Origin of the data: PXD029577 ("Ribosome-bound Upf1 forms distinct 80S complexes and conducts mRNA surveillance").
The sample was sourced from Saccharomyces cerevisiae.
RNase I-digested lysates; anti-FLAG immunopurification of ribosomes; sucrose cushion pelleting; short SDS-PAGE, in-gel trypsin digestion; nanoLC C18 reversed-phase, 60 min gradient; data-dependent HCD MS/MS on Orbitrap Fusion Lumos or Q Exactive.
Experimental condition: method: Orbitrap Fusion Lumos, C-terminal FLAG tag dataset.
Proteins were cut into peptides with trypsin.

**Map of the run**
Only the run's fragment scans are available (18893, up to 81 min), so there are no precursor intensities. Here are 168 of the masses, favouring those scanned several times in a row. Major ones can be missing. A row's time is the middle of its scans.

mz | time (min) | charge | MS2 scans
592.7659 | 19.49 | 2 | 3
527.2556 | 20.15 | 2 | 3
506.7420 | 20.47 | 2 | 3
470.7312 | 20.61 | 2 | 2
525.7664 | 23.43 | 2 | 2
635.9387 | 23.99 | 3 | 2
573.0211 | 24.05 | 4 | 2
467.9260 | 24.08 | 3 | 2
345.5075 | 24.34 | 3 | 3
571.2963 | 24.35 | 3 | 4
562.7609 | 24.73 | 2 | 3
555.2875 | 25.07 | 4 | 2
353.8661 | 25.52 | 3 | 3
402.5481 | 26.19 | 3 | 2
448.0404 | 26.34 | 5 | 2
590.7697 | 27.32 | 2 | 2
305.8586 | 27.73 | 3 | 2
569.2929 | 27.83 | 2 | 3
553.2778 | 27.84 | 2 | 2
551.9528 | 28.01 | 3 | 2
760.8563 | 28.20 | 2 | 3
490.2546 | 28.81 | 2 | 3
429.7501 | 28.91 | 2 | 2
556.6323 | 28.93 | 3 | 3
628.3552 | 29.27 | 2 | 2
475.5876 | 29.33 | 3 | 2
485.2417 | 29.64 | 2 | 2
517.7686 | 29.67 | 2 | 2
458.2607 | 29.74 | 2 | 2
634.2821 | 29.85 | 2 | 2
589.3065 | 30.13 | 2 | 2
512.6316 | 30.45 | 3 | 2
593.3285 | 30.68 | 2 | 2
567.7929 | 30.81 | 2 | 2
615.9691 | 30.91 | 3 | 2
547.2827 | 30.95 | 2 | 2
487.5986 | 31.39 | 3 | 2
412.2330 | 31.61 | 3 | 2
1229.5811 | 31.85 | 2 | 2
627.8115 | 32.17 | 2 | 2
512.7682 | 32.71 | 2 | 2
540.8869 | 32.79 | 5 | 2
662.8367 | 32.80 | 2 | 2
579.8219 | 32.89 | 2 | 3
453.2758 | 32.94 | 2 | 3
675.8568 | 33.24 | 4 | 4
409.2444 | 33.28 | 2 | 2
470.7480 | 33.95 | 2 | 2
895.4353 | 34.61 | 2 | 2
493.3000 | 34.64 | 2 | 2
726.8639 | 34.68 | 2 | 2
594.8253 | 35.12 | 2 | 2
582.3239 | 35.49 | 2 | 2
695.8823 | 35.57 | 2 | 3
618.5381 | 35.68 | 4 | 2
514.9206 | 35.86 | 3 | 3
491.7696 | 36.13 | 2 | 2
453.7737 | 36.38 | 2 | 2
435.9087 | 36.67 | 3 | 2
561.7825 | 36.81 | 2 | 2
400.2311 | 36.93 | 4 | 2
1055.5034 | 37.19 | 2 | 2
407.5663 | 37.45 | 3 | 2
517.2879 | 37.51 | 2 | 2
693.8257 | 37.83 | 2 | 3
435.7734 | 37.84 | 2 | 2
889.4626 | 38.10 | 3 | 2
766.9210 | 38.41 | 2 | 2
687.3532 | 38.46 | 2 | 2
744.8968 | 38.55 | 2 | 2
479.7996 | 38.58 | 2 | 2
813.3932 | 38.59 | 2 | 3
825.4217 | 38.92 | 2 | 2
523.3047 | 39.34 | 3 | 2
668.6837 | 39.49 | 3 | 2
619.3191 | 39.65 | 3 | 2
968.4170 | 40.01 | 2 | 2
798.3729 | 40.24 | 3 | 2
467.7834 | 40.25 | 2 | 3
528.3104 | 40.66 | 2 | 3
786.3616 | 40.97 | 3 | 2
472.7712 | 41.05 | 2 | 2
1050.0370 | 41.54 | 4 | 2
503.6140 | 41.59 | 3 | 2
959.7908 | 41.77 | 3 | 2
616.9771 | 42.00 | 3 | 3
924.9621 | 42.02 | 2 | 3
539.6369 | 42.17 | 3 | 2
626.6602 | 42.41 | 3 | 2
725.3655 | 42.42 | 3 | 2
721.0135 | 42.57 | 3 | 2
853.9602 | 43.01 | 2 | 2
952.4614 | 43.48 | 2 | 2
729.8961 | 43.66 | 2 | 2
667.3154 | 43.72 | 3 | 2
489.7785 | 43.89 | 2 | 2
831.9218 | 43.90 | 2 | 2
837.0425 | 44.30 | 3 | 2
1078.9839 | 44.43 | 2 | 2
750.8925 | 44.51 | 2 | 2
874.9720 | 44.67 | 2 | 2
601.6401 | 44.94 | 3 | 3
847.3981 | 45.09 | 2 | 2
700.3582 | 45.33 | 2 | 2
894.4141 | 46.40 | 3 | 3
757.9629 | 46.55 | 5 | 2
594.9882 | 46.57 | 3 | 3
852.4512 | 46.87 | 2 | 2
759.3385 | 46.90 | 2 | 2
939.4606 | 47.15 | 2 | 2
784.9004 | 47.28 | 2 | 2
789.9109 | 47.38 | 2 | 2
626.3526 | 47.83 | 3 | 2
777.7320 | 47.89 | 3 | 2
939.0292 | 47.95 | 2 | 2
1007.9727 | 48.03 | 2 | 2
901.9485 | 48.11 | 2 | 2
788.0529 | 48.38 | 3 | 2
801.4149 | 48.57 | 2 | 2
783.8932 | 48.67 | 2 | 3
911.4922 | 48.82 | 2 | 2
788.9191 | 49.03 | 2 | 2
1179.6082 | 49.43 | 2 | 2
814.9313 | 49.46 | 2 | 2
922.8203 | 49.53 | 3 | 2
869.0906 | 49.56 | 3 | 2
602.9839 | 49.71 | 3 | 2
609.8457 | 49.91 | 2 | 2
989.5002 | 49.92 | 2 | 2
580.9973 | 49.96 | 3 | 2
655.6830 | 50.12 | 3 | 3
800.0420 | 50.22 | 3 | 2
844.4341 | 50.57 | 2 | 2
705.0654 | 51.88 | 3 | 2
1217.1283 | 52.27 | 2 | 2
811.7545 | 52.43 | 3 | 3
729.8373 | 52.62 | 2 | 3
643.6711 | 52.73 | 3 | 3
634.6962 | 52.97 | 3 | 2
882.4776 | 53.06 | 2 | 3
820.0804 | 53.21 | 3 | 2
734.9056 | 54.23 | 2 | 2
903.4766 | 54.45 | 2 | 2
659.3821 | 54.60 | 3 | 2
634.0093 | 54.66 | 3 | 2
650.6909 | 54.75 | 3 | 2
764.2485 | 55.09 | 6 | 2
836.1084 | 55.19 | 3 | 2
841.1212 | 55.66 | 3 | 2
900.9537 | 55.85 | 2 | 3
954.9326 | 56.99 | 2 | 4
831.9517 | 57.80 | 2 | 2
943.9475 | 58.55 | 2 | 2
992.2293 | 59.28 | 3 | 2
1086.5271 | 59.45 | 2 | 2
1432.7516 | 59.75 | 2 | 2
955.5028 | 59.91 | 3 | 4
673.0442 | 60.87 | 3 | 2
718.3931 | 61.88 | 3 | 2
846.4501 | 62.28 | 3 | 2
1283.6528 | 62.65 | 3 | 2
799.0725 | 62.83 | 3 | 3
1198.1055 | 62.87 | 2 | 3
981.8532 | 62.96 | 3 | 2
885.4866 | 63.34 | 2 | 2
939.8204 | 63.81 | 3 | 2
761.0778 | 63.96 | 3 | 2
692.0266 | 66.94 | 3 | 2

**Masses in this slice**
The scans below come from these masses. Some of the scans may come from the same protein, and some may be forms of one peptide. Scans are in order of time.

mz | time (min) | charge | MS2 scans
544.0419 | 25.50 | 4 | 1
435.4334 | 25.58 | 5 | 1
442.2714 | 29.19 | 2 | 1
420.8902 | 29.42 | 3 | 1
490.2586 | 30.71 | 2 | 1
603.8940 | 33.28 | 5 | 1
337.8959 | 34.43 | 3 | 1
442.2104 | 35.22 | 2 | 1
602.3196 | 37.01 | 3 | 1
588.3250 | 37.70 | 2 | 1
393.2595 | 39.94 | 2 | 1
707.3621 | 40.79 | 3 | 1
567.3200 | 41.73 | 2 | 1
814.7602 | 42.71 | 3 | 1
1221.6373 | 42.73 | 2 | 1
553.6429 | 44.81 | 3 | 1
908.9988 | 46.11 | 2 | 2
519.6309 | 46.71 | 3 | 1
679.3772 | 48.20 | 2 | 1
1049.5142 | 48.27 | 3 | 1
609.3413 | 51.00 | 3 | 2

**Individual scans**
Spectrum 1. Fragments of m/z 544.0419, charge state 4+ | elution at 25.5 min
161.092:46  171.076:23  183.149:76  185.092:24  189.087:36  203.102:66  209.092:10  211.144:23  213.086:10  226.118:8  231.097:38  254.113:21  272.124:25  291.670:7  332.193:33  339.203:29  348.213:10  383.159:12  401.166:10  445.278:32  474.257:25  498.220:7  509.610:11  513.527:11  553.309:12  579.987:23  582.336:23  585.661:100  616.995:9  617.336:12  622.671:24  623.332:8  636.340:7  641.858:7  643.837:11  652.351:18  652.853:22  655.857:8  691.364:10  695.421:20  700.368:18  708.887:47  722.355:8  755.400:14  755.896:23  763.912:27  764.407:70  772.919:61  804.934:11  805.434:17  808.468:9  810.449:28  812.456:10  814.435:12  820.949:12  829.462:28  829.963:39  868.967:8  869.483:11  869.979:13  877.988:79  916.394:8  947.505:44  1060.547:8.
Candidate sequences:
1) STTEPIQLNNKHDLHLGQK, confident, 99%
Source protein: Transposon Ty1-PR1 Gag-Pol polyprotein (TY1B-PR1, P0C2I9) (or a close relative)
Fragment ions:
585.661 y15^3+
877.988 y15^2+
183.149 int. PI-CO
764.407 y13-NH3^2+
203.102 int. TT
772.919 y13^2+
708.887 y12^2+
161.092 a2
947.505 y8
829.963 y14^2+ isotope
231.097 int. TE
189.087 b2
332.193 y3
445.278 y4
339.203 int. PIQ
810.449 y7
829.462 y14^2+
763.912 y13-H2O^2+
474.257 y8^2+
272.124 b3-H2O
185.092 int. TT-H2O
582.336 y5
211.144 int. PI
171.076 b2-H2O
652.853 y11^2+ isotope
695.421 y6
652.351 y11^2+
820.949 y14-NH3^2+
553.309 y14^3+
643.837 y11-NH3^2+
401.166 b4-H2O
348.213 y6^2+
213.086 int. TE-H2O
291.670 y5^2+
498.220 b5-H2O

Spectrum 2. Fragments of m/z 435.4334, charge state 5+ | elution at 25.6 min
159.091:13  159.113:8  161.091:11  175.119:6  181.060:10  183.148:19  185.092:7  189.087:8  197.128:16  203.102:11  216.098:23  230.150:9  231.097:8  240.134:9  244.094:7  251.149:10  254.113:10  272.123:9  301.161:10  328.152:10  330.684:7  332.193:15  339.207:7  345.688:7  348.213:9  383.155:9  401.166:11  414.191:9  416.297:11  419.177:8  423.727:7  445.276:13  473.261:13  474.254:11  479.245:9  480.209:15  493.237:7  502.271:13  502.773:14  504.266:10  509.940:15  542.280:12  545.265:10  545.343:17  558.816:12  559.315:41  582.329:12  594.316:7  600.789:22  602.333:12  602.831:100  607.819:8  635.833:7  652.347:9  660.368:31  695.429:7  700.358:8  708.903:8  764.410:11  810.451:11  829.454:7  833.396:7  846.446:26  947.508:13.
Same neutral mass as scan 1, at another charge and at about the same time. Shared peaks include scan 1's y5, y6, y6^2+, y7, y8, y8^2+, y11^2+ and y14^2+.
Candidate sequences:
1) STTEPIQLNNKHDLHLGQK, confident, 99%
Source protein: Transposon Ty1-PR1 Gag-Pol polyprotein (TY1B-PR1, P0C2I9) (or a close relative)
Fragment ions:
332.193 y3
947.508 y8
445.276 y4
582.329 y5
810.451 y7
474.254 y8^2+
401.166 b4-H2O
764.410 y13-NH3^2+
161.091 a2
652.347 y11^2+
348.213 y6^2+
272.123 b3-H2O
419.177 b4
189.087 b2
695.429 y6
829.454 y14^2+
Likely interfering peptide: SQNEWDELRK (3+), giving b2 216.098, y3 416.297, y4 545.343, y5 660.368, y6 846.446

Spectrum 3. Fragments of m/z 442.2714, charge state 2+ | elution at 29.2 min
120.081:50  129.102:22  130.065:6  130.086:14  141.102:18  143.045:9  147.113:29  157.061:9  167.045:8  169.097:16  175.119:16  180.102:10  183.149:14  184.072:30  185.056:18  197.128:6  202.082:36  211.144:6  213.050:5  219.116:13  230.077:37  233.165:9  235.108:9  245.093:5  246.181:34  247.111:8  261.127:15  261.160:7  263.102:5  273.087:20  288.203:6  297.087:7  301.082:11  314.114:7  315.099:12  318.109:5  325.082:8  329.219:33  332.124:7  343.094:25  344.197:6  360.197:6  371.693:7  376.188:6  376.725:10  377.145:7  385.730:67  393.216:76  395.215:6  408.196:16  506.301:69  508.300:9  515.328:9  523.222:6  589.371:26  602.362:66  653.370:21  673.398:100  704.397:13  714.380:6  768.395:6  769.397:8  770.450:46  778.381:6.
Candidate sequences:
1) LPASNILR, confident, 99%
Source protein: Nucleoporin NUP84 (NUP84, P52891)
Fragment ions:
673.398 y6
385.730 y7^2+
602.362 y5
770.450 y7
175.119 y1
183.149 a2
376.725 y7-H2O^2+
515.328 y4
211.144 b2
288.203 y2

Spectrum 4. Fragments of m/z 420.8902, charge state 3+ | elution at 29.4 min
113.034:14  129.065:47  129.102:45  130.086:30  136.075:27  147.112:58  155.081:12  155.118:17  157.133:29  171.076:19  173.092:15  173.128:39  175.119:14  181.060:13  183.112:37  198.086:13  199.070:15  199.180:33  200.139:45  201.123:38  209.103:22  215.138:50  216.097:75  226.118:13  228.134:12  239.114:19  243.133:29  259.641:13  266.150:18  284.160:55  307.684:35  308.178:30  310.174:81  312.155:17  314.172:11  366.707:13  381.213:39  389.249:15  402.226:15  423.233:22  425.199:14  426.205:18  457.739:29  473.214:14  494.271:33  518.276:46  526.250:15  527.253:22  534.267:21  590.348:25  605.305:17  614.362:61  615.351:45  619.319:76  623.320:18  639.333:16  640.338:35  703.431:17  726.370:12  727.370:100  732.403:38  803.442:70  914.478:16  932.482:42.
Candidate sequences:
1) TNIEALTHAYK, confident, 99%
Source protein: Pre-rRNA-processing protein IPI3 (IPI3, P53877)
Fragment ions:
310.174 y2
619.319 y5
216.097 b2
803.442 y7
147.112 y1
518.276 y4
129.102 y1-H2O
932.482 y8
381.213 y3
732.403 y6
130.086 y1-NH3
457.739 y8-H2O^2+
136.075 Y immonium
423.233 int. ALTH
312.155 b3-NH3
914.478 y8-H2O
199.070 b2-NH3
402.226 y7^2+
473.214 int. THAY
198.086 b2-H2O
366.707 y6^2+
259.641 y4^2+
726.370 b7-NH3
314.172 int. IEA

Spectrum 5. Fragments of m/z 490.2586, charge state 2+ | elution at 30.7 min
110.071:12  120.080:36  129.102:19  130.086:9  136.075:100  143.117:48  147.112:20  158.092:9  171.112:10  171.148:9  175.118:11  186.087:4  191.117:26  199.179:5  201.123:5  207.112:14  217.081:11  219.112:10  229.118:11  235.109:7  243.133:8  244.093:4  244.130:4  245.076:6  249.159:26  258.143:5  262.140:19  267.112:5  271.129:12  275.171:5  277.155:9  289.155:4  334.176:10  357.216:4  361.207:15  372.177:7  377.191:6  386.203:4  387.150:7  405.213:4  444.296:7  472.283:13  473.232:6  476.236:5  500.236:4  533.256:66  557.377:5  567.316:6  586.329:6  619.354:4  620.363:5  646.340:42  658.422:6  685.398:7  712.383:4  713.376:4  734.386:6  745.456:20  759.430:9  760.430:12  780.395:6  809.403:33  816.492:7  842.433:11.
Candidate sequences:
1) GLYIGDVDK, confident, 99%
Source protein: Cytochrome b5 (CYB5, P40312)
Fragment ions:
136.075 Y immonium
533.256 y5
143.117 a2
646.340 y6
809.403 y7
249.159 int. LY-CO
147.112 y1
129.102 y1-H2O
262.140 y2
361.207 y3
334.176 b3
171.112 b2
130.086 y1-NH3
277.155 int. LY
387.150 int. GDVD
476.236 y4
244.130 y2-H2O

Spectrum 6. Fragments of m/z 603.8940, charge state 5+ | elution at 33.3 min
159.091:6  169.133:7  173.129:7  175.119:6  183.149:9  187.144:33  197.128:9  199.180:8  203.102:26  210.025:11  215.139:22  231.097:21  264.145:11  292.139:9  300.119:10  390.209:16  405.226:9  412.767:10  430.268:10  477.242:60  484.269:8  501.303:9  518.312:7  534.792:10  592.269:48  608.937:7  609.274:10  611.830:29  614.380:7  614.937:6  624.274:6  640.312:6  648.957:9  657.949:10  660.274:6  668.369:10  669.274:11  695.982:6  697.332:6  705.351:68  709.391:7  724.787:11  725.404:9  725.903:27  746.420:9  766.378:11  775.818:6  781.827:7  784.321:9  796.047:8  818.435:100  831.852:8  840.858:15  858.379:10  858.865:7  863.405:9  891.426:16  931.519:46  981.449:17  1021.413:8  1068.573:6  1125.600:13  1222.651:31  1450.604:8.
Candidate sequences:
1) LTESTVNHTNHSDDELPGHLLLDSGASR, confident, 99%
Source protein: Transposon Ty1-PR1 Gag-Pol polyprotein (TY1B-PR1, P0C2I9) (or a close relative)
Fragment ions:
818.435 y8
705.351 y7
477.242 y5
592.269 y6
931.519 y9
187.144 a2
1222.651 y12
611.830 y12^2+
203.102 int. TE-CO
215.139 b2
231.097 int. TE
390.209 y4
840.858 b15^2+
1125.600 y11
609.274 b11-NH3^2+
534.792 y10^2+
668.369 y13^2+
292.139 int. PGH
197.128 b2-H2O
405.226 int. LPGH
831.852 b15-H2O^2+
1068.573 y10
640.312 y18^3+
175.119 y1

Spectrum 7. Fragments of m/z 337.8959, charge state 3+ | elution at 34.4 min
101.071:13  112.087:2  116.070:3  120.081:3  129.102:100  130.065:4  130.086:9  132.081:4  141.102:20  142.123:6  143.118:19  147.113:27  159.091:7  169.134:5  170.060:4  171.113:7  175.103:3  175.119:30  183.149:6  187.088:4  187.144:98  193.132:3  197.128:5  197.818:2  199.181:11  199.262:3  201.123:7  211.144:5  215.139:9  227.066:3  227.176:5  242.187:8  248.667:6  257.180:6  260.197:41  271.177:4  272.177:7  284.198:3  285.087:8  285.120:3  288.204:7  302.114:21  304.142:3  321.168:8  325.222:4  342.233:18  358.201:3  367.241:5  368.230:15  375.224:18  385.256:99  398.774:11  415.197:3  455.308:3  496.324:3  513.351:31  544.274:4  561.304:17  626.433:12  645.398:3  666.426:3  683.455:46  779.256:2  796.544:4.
Candidate sequences:
1) TLLGLKPLR picked at isotope +1, probable, 90%
Source protein: Phosphatidylethanolamine N-methyltransferase (CHO2, P05374)
Fragment ions:
385.256 y3
187.144 a2
683.455 y6
513.351 y4
175.119 y1
143.118 int. LG-CO
342.233 y6^2+
368.230 y3-NH3
398.774 y7^2+
199.181 int. LL-CO
215.139 b2
242.187 int. LK
288.204 y2
171.113 int. LG
257.180 y4^2+
183.149 int. PL-CO
248.667 y4-NH3^2+
211.144 int. PL
227.176 int. LL
197.128 b2-H2O
271.177 y2-NH3
796.544 y7
193.132 y3^2+
666.426 y6-NH3
496.324 y4-NH3
284.198 int. LLG
112.087 R-NH3 immonium

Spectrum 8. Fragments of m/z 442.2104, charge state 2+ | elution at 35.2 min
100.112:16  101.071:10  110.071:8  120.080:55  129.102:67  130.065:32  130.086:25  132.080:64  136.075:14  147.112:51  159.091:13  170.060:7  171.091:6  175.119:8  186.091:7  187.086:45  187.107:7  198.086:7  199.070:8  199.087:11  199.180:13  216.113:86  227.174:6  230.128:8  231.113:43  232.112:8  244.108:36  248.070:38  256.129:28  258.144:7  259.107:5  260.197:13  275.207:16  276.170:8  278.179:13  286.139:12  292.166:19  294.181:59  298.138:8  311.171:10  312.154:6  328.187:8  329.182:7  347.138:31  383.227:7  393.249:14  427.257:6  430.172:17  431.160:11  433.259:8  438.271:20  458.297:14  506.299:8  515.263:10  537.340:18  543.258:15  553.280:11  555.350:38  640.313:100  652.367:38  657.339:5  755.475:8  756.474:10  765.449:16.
Candidate sequences:
1) GWSC(+57.02)VFK, confident, 99%
Source protein: Transposon Ty1-PR1 Gag-Pol polyprotein (TY1B-PR1, P0C2I9) (or a close relative)
Fragment ions:
640.313 y5
216.113 a2
129.102 y1-H2O
294.181 y2
120.080 F immonium
147.112 y1
244.108 b2
347.138 int. SC(+57.02)V
130.086 y1-NH3
393.249 y3
159.091 W immonium
553.280 y4
276.170 y2-H2O

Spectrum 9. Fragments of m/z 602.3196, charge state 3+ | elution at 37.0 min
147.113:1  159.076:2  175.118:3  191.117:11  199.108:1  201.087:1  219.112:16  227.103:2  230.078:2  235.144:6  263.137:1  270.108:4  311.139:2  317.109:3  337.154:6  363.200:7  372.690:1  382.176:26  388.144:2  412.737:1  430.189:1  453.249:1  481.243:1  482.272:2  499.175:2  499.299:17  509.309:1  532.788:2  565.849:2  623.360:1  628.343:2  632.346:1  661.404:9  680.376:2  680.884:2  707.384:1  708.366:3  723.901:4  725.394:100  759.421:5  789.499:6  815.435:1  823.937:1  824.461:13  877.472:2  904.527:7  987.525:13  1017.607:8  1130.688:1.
Candidate sequences:
1) GTEASNDIIDKPYLLR, confident, 99%
Source protein: Nucleoporin NUP84 (NUP84, P52891)
Fragment ions:
661.404 y5
1017.607 y8
904.527 y7
789.499 y6
759.421 y13^2+
723.901 y12^2+
270.108 b3-H2O
175.118 y1
159.076 b2
565.849 y9^2+
680.884 y11^2+ isotope
680.376 y11^2+
815.435 y14-NH3^2+
623.360 y10^2+
1130.688 y9
509.309 y8^2+
823.937 y14^2+

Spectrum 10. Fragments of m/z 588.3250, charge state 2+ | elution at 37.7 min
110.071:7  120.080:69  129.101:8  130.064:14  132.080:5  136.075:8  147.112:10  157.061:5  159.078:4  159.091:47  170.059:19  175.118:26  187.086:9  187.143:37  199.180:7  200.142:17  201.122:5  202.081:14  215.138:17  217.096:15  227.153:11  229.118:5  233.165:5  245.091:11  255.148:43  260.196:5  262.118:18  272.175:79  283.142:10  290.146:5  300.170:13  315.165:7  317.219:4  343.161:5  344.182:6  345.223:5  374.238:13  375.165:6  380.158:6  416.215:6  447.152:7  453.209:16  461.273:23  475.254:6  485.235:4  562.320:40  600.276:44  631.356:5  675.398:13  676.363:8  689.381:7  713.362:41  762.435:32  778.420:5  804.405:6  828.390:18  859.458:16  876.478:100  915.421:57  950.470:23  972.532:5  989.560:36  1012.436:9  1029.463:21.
Candidate sequences:
1) WLNSITSGGLK, confident, 99%
Source protein: Nucleoporin NUP84 (NUP84, P52891)
Fragment ions:
876.478 y9
272.175 a2
159.091 W immonium
562.320 y6
989.560 y10
762.435 y8
461.273 y5
859.458 y9-NH3
202.081 int. SGG
675.398 y7
374.238 y4
300.170 b2
147.112 y1
129.101 y1-H2O
315.165 int. LNS
416.215 int. NSIT
972.532 y10-NH3
260.196 y2
317.219 y3

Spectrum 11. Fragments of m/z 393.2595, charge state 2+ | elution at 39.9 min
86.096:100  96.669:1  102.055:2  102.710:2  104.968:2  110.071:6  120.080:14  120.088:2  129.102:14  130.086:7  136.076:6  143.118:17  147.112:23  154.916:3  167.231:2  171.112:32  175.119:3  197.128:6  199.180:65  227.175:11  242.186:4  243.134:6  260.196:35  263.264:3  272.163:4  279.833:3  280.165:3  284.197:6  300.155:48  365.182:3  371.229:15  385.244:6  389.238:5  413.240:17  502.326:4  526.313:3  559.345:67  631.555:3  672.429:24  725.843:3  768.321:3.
Candidate sequences:
1) ILGLEIK, probable, 95%
Source protein: Transposon Ty1-PR1 Gag-Pol polyprotein (TY1B-PR1, P0C2I9) (or a close relative)
Fragment ions:
86.096 L/I immonium
559.345 y5
199.180 a2
300.155 int. GLE
260.196 y2
171.112 int. LG
672.429 y6
147.112 y1
413.240 int. LGLE
143.118 int. LG-CO
371.229 y3-H2O
129.102 y1-H2O
227.175 b2
130.086 y1-NH3
243.134 int. LE
284.197 b3
389.238 y3
502.326 y4
242.186 y2-H2O
102.055 E immonium

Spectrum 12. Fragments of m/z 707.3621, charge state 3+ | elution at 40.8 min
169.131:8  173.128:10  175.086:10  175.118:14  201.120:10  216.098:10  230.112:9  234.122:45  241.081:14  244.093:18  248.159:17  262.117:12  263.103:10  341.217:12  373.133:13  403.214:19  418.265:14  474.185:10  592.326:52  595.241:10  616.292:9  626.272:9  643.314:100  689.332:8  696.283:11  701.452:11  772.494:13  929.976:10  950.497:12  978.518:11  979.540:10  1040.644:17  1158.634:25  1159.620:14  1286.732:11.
Candidate sequences:
1) NFTNEEVKEEQAALVAVTK, probable, 90%
Source protein: Uncharacterized protein YLR287C (YLR287C, Q05881)
Fragment ions:
234.122 a2
1158.634 y11
248.159 y2
418.265 y4
373.133 int. NEE
772.494 y8
262.117 b2
701.452 y7
1286.732 y12
929.976 y17^2+
201.120 y4-NH3^2+

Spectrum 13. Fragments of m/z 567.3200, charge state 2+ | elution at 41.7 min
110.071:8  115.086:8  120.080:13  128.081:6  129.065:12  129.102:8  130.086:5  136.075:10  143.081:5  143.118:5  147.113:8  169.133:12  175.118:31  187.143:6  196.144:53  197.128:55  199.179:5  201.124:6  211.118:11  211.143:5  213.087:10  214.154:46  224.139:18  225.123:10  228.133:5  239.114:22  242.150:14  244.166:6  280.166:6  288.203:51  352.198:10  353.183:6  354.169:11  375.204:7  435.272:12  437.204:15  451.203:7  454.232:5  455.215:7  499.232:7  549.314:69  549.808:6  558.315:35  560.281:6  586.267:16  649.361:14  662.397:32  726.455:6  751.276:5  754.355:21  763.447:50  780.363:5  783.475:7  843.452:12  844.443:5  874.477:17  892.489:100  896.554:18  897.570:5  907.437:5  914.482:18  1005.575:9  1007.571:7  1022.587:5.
Candidate sequences:
1) QIETINFLR, confident, 99%
Source protein: Nucleoporin NUP84 (NUP84, P52891)
Fragment ions:
892.489 y7
549.314 y4
288.203 y2
763.447 y6
214.154 a2
558.315 p-H2O^2+
662.397 y5
175.118 y1
224.139 b2-H2O
874.477 y7-H2O
242.150 b2
120.080 F immonium
435.272 y3
354.169 b3-NH3
225.123 b2-NH3
1005.575 y8
455.215 b4-NH3
375.204 int. INF
353.183 b3-H2O
454.232 b4-H2O
228.133 int. IN

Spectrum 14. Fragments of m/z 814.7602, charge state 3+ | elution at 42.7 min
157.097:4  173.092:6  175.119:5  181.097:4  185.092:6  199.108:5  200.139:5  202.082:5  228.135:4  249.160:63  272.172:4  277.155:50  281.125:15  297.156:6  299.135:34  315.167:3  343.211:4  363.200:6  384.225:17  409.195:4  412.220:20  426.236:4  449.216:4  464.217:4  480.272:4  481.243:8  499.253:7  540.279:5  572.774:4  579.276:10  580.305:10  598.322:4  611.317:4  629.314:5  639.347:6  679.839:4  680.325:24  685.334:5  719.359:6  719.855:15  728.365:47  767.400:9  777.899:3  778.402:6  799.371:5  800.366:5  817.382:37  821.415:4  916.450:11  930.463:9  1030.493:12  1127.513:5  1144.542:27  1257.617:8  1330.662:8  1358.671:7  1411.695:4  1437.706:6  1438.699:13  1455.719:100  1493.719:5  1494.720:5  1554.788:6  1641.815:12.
Candidate sequences:
1) YLLPSNISVPTINNVHTSESTR, confident, 99%
Source protein: Transposon Ty1-PR1 Gag-Pol polyprotein (TY1B-PR1, P0C2I9) (or a close relative)
Fragment ions:
1455.719 y13
249.160 a2
277.155 b2
728.365 y13^2+
817.382 y7
299.135 int. PSN
1144.542 y10
680.325 y6
412.220 int. LPSN
281.125 int. PSN-H2O
719.855 y13-NH3^2+
1438.699 y13-NH3
1641.815 y15
1030.493 y9
916.450 y8
579.276 y5
1257.617 y11
1358.671 y12
499.253 int. PSNIS
778.402 y14^2+ isotope
1437.706 y13-H2O
363.200 y3
185.092 int. PS
297.156 int. SNI-H2O
639.347 int. PTINNV
1554.788 y14
719.359 y13-H2O^2+
199.108 int. PT
202.082 int. SN
1127.513 y10-NH3
200.139 int. NI-CO
540.279 int. PTINN
629.314 y11^2+
175.119 y1
799.371 y7-H2O
409.195 y7^2+
821.415 y15^2+
157.097 int. PS-CO
228.135 int. NI
598.322 int. PSNISV
679.839 y12^2+
426.236 int. PTIN
572.774 y10^2+
181.097 int. PT-H2O
315.167 int. SNI
777.899 y14^2+

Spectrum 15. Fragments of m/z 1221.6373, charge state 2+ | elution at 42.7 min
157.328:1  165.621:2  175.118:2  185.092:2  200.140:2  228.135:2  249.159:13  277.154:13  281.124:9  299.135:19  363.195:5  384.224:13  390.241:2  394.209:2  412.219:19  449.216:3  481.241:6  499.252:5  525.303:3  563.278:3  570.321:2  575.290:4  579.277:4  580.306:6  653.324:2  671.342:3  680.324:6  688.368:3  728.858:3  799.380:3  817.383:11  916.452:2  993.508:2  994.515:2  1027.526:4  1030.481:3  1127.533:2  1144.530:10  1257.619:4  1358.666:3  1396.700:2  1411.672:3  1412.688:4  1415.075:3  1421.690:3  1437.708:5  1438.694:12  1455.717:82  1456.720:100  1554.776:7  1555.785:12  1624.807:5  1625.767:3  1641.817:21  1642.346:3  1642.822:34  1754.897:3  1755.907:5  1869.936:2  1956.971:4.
Same neutral mass as scan 14, at another charge and at about the same time. Shared peaks include scan 14's y8, y9, y10, y11, y12, y13, y14 and y15.
Candidate sequences:
1) YLLPSNISVPTINNVHTSESTR, confident, 99%
Source protein: Transposon Ty1-PR1 Gag-Pol polyprotein (TY1B-PR1, P0C2I9) (or a close relative)
Fragment ions:
1456.720 y13 isotope
1455.717 y13
1642.822 y15 isotope
1641.817 y15
299.135 int. PSN
412.219 int. LPSN
249.159 a2
277.154 b2
1438.694 y13-NH3
1555.785 y14 isotope
817.383 y7
1144.530 y10
281.124 int. PSN-H2O
1554.776 y14
680.324 y6
1755.907 y16 isotope
499.252 int. PSNIS
1624.807 y15-NH3
1437.708 y13-H2O
363.195 y3
579.277 y5
1257.619 y11
1030.481 y9
671.342 b6-NH3
1358.666 y12
688.368 b6
1754.897 y16
799.380 y7-H2O
916.452 y8
228.135 int. NI
200.140 int. NI-CO
175.118 y1
185.092 int. PS
390.241 b3

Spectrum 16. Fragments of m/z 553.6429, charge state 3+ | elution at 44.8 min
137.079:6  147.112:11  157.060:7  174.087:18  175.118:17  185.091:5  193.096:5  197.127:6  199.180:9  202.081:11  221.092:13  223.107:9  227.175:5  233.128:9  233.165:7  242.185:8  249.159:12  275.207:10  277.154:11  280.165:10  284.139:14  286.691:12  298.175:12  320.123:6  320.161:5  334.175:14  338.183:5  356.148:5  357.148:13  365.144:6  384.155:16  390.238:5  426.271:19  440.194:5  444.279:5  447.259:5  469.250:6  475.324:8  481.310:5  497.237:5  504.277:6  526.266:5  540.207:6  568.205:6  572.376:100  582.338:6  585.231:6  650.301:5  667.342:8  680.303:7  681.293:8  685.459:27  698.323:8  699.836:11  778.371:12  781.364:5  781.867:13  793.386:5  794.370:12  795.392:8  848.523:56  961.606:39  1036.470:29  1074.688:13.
Candidate sequences:
1) NSYGYIIYLPSLKK, confident, 99%
Source protein: Transposon Ty1-PR1 Gag-Pol polyprotein (TY1B-PR1, P0C2I9) (or a close relative)
Fragment ions:
572.376 y5
848.523 y7
961.606 y8
685.459 y6
426.271 int. PSLK
174.087 a2
384.155 int. YGY
334.175 int. GYI
1074.688 y9
221.092 int. YG
249.159 int. YI-CO
286.691 y5^2+
794.370 b7-NH3
298.175 int. LPS
277.154 int. YI
147.112 y1
202.081 b2
275.207 y2
280.165 int. LPS-H2O
199.180 int. II-CO
242.185 int. LK
681.293 b6-NH3
475.324 y4
680.303 b6-H2O
568.205 b5-NH3
585.231 b5
365.144 b3
185.091 int. PS
193.096 int. YG-CO
447.259 int. GYII
227.175 int. II
497.237 int. YGYI
390.238 int. YII
793.386 b7-H2O
481.310 y8^2+

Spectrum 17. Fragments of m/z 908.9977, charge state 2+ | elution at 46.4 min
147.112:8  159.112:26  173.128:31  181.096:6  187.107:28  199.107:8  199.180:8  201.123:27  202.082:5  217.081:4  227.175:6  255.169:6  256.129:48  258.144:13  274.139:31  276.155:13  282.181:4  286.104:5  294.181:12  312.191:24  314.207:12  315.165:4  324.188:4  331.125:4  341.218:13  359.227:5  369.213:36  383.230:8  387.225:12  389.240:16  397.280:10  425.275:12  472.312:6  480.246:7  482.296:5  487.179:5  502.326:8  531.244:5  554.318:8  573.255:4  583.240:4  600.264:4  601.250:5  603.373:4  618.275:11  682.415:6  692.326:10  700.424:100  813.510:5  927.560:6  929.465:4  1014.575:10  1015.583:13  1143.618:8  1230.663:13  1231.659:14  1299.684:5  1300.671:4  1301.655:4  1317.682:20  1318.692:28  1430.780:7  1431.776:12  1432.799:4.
Candidate sequences:
1) SVSLLSSESNIPTLIEK, confident, 99%
Source protein: Nucleoporin NUP84 (NUP84, P52891)
Fragment ions:
700.424 y6
256.129 b3-H2O
369.213 b4-H2O
274.139 b3
173.128 int. SL-CO
1318.692 y12 isotope
187.107 b2
201.123 int. SL
159.112 a2
312.191 int. IPT
1317.682 y12
389.240 y3
1231.659 y11 isotope
276.155 y2
258.144 y2-H2O
1230.663 y11
1015.583 y9 isotope
1431.776 y13 isotope
294.181 int. IPT-H2O
425.275 int. IPTL
314.207 int. SLL
387.225 b4
1014.575 y9
554.318 int. PTLIE
147.112 y1
199.107 int. PT
502.326 y4
1143.618 y10
199.180 int. LL-CO
1430.780 y13
682.415 y6-H2O
181.096 int. PT-H2O
927.560 y8
227.175 int. LL
202.082 int. SN
1299.684 y12-H2O
359.227 a4
813.510 y7
482.296 b5-H2O
1300.671 y12-NH3
331.125 int. ESN
315.165 int. SNI
603.373 y5
217.081 int. SE

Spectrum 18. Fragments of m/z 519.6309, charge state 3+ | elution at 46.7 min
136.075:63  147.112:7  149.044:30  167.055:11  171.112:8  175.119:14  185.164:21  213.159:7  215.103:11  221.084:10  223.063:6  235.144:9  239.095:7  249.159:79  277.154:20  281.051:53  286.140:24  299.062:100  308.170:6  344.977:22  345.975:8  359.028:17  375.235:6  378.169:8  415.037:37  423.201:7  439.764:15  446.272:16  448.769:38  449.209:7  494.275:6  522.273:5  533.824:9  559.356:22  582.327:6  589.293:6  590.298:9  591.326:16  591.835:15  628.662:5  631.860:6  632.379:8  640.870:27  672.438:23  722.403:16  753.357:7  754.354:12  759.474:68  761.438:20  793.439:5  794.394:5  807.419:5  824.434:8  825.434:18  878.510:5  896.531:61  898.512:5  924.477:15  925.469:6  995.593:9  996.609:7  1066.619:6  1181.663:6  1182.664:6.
Candidate sequences:
1) LYVDAVHSIIALSR, confident, 99%
Source protein: Nucleoporin NUP84 (NUP84, P52891)
Fragment ions:
249.159 a2
759.474 y7
136.075 Y immonium
896.531 y8
448.769 y8^2+
640.870 y12^2+
286.140 int. VDA
672.438 y6
559.356 y5
277.154 b2
722.403 y13^2+
446.272 y4
439.764 y8-H2O^2+
591.835 b11^2+
175.119 y1
215.103 int. VD
995.593 y9
533.824 y10^2+
171.112 int. AV
378.169 int. YVD
423.201 int. DAVH
1182.664 b11
582.327 y11-H2O^2+
308.170 int. AVH
1181.663 y11
375.235 y3
631.860 y12-H2O^2+
878.510 y8-H2O

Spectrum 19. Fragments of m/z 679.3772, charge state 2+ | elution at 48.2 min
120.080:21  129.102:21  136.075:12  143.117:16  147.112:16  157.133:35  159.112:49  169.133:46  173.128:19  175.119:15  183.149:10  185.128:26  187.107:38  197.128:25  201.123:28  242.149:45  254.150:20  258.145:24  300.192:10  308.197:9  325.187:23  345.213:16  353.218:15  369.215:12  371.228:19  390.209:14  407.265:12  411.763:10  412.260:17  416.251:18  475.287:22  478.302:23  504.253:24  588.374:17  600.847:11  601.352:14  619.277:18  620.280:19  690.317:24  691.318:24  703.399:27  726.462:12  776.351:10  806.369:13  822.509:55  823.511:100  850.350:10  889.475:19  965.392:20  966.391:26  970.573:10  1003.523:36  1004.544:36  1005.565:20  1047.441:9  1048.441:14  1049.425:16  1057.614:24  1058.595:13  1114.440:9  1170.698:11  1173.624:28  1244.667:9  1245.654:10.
Candidate sequences:
1) IAGLNWDITNLK, confident, 99%
Source protein: Cold sensitive U2 snRNA suppressor 1 (CUS1, Q02554)
Fragment ions:
242.149 b3
1003.523 y8
157.133 a2
1173.624 y10
703.399 y6
185.128 b2
475.287 y4
129.102 y1-H2O
889.475 y7
588.374 y5
147.112 y1
1244.667 y11

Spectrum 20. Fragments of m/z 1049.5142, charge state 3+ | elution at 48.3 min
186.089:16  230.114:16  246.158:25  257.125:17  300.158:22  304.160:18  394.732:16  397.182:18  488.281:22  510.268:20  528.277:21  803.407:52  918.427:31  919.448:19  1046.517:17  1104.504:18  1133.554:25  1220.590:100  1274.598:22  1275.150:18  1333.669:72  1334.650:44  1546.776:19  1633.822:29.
Candidate sequences:
1) SAAGQLALDLANSGDESNVISSKDWELEAR, probable, 90%
Source protein: Nucleoporin NUP84 (NUP84, P52891)
Fragment ions:
1220.590 y10
1333.669 y11
803.407 y6
918.427 y7
1633.822 y14
246.158 y2
1133.554 y9
488.281 y4
1274.598 y23^2+
300.158 y5-H2O^2+
528.277 b6
510.268 b6-H2O
1546.776 y13
397.182 b5-H2O
1046.517 y8
257.125 int. AGQ
186.089 int. GQ
230.114 b3

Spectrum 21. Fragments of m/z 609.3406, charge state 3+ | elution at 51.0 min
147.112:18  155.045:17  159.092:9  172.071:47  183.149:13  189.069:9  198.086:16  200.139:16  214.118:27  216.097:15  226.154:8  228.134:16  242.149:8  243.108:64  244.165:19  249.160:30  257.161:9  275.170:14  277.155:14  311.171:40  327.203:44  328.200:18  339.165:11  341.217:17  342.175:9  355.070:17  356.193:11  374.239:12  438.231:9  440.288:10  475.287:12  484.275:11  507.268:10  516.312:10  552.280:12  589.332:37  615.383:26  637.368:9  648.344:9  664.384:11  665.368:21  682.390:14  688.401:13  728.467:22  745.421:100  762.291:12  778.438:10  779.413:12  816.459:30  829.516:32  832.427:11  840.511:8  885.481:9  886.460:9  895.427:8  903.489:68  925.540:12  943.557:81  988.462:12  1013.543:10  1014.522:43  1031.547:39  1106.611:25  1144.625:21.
Candidate sequences:
1) GNAIVNLLQSAGVNTVQK, confident, 99%
Source protein: Pre-rRNA-processing protein IPI3 (IPI3, P53877)
Fragment ions:
745.421 y7
903.489 y9
243.108 b3
172.071 b2
327.203 int. IVN
1014.522 y10-NH3
1031.547 y10
589.332 y5
816.459 y8
214.118 int. VN
1144.625 y11
665.368 b7-NH3
147.112 y1
328.200 a4
341.217 int. NLL
155.045 b2-NH3
198.086 int. QS-H2O
200.139 int. NL-CO
228.134 int. NL
216.097 int. QS
275.170 y2
682.390 b7
688.401 y6
552.280 b6-NH3
475.287 y4
374.239 y3
339.165 b4-NH3
356.193 b4
664.384 b7-H2O
440.288 int. IVNL
507.268 y10-H2O^2+
1013.543 y10-H2O
778.438 b8-NH3
885.481 y9-H2O
257.161 y2-H2O
342.175 int. AGVN
438.231 b5-NH3
886.460 y9-NH3
242.149 int. LQ

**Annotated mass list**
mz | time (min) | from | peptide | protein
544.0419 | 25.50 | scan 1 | STTEPIQLNNKHDLHLGQK | TY1B-PR1 (or a close relative)
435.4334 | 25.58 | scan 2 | STTEPIQLNNKHDLHLGQK | TY1B-PR1 (or a close relative)
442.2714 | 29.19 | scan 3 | LPASNILR | NUP84
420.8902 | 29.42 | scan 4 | TNIEALTHAYK | IPI3
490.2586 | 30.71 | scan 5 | GLYIGDVDK | CYB5
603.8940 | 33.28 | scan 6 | LTESTVNHTNHSDDELPGHLLLDSGASR | TY1B-PR1 (or a close relative)
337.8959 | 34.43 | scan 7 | TLLGLKPLR picked at isotope +1 | CHO2
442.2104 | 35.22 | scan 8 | GWSC(+57.02)VFK | TY1B-PR1 (or a close relative)
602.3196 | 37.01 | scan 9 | GTEASNDIIDKPYLLR | NUP84
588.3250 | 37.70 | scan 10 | WLNSITSGGLK | NUP84
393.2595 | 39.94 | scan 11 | ILGLEIK | TY1B-PR1 (or a close relative)
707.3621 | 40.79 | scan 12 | NFTNEEVKEEQAALVAVTK | YLR287C
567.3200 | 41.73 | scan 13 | QIETINFLR | NUP84
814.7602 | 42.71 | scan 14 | YLLPSNISVPTINNVHTSESTR | TY1B-PR1 (or a close relative)
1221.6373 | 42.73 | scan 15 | YLLPSNISVPTINNVHTSESTR | TY1B-PR1 (or a close relative)
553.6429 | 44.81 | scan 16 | NSYGYIIYLPSLKK | TY1B-PR1 (or a close relative)
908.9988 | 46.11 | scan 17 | SVSLLSSESNIPTLIEK | NUP84
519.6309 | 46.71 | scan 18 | LYVDAVHSIIALSR | NUP84
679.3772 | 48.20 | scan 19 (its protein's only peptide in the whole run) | IAGLNWDITNLK | CUS1 (rests on one peptide)
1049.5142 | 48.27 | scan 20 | SAAGQLALDLANSGDESNVISSKDWELEAR | NUP84
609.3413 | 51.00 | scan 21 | GNAIVNLLQSAGVNTVQK | IPI3

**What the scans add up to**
- Scans 1, 2, 6, 8, 11, 14, 15 and 16: 6 peptides of Transposon Ty1-PR1 Gag-Pol polyprotein (TY1B-PR1, P0C2I9). These scans cover residues 420-466, 570-591, 866-879, 1410-1416 and 1468-1474 of its 1755 residues. Each could also come from a close relative.
- Scans 3, 9, 10, 13, 17, 18 and 20: 7 peptides of Nucleoporin NUP84 (NUP84, P52891). These scans cover residues 44-73, 144-154, 372-387, 461-477, 522-535 and 603-619 of its 726 residues.
- Scans 4 and 21: 2 peptides of Pre-rRNA-processing protein IPI3 (IPI3, P53877). These scans cover residues 291-308 and 525-535 of its 555 residues.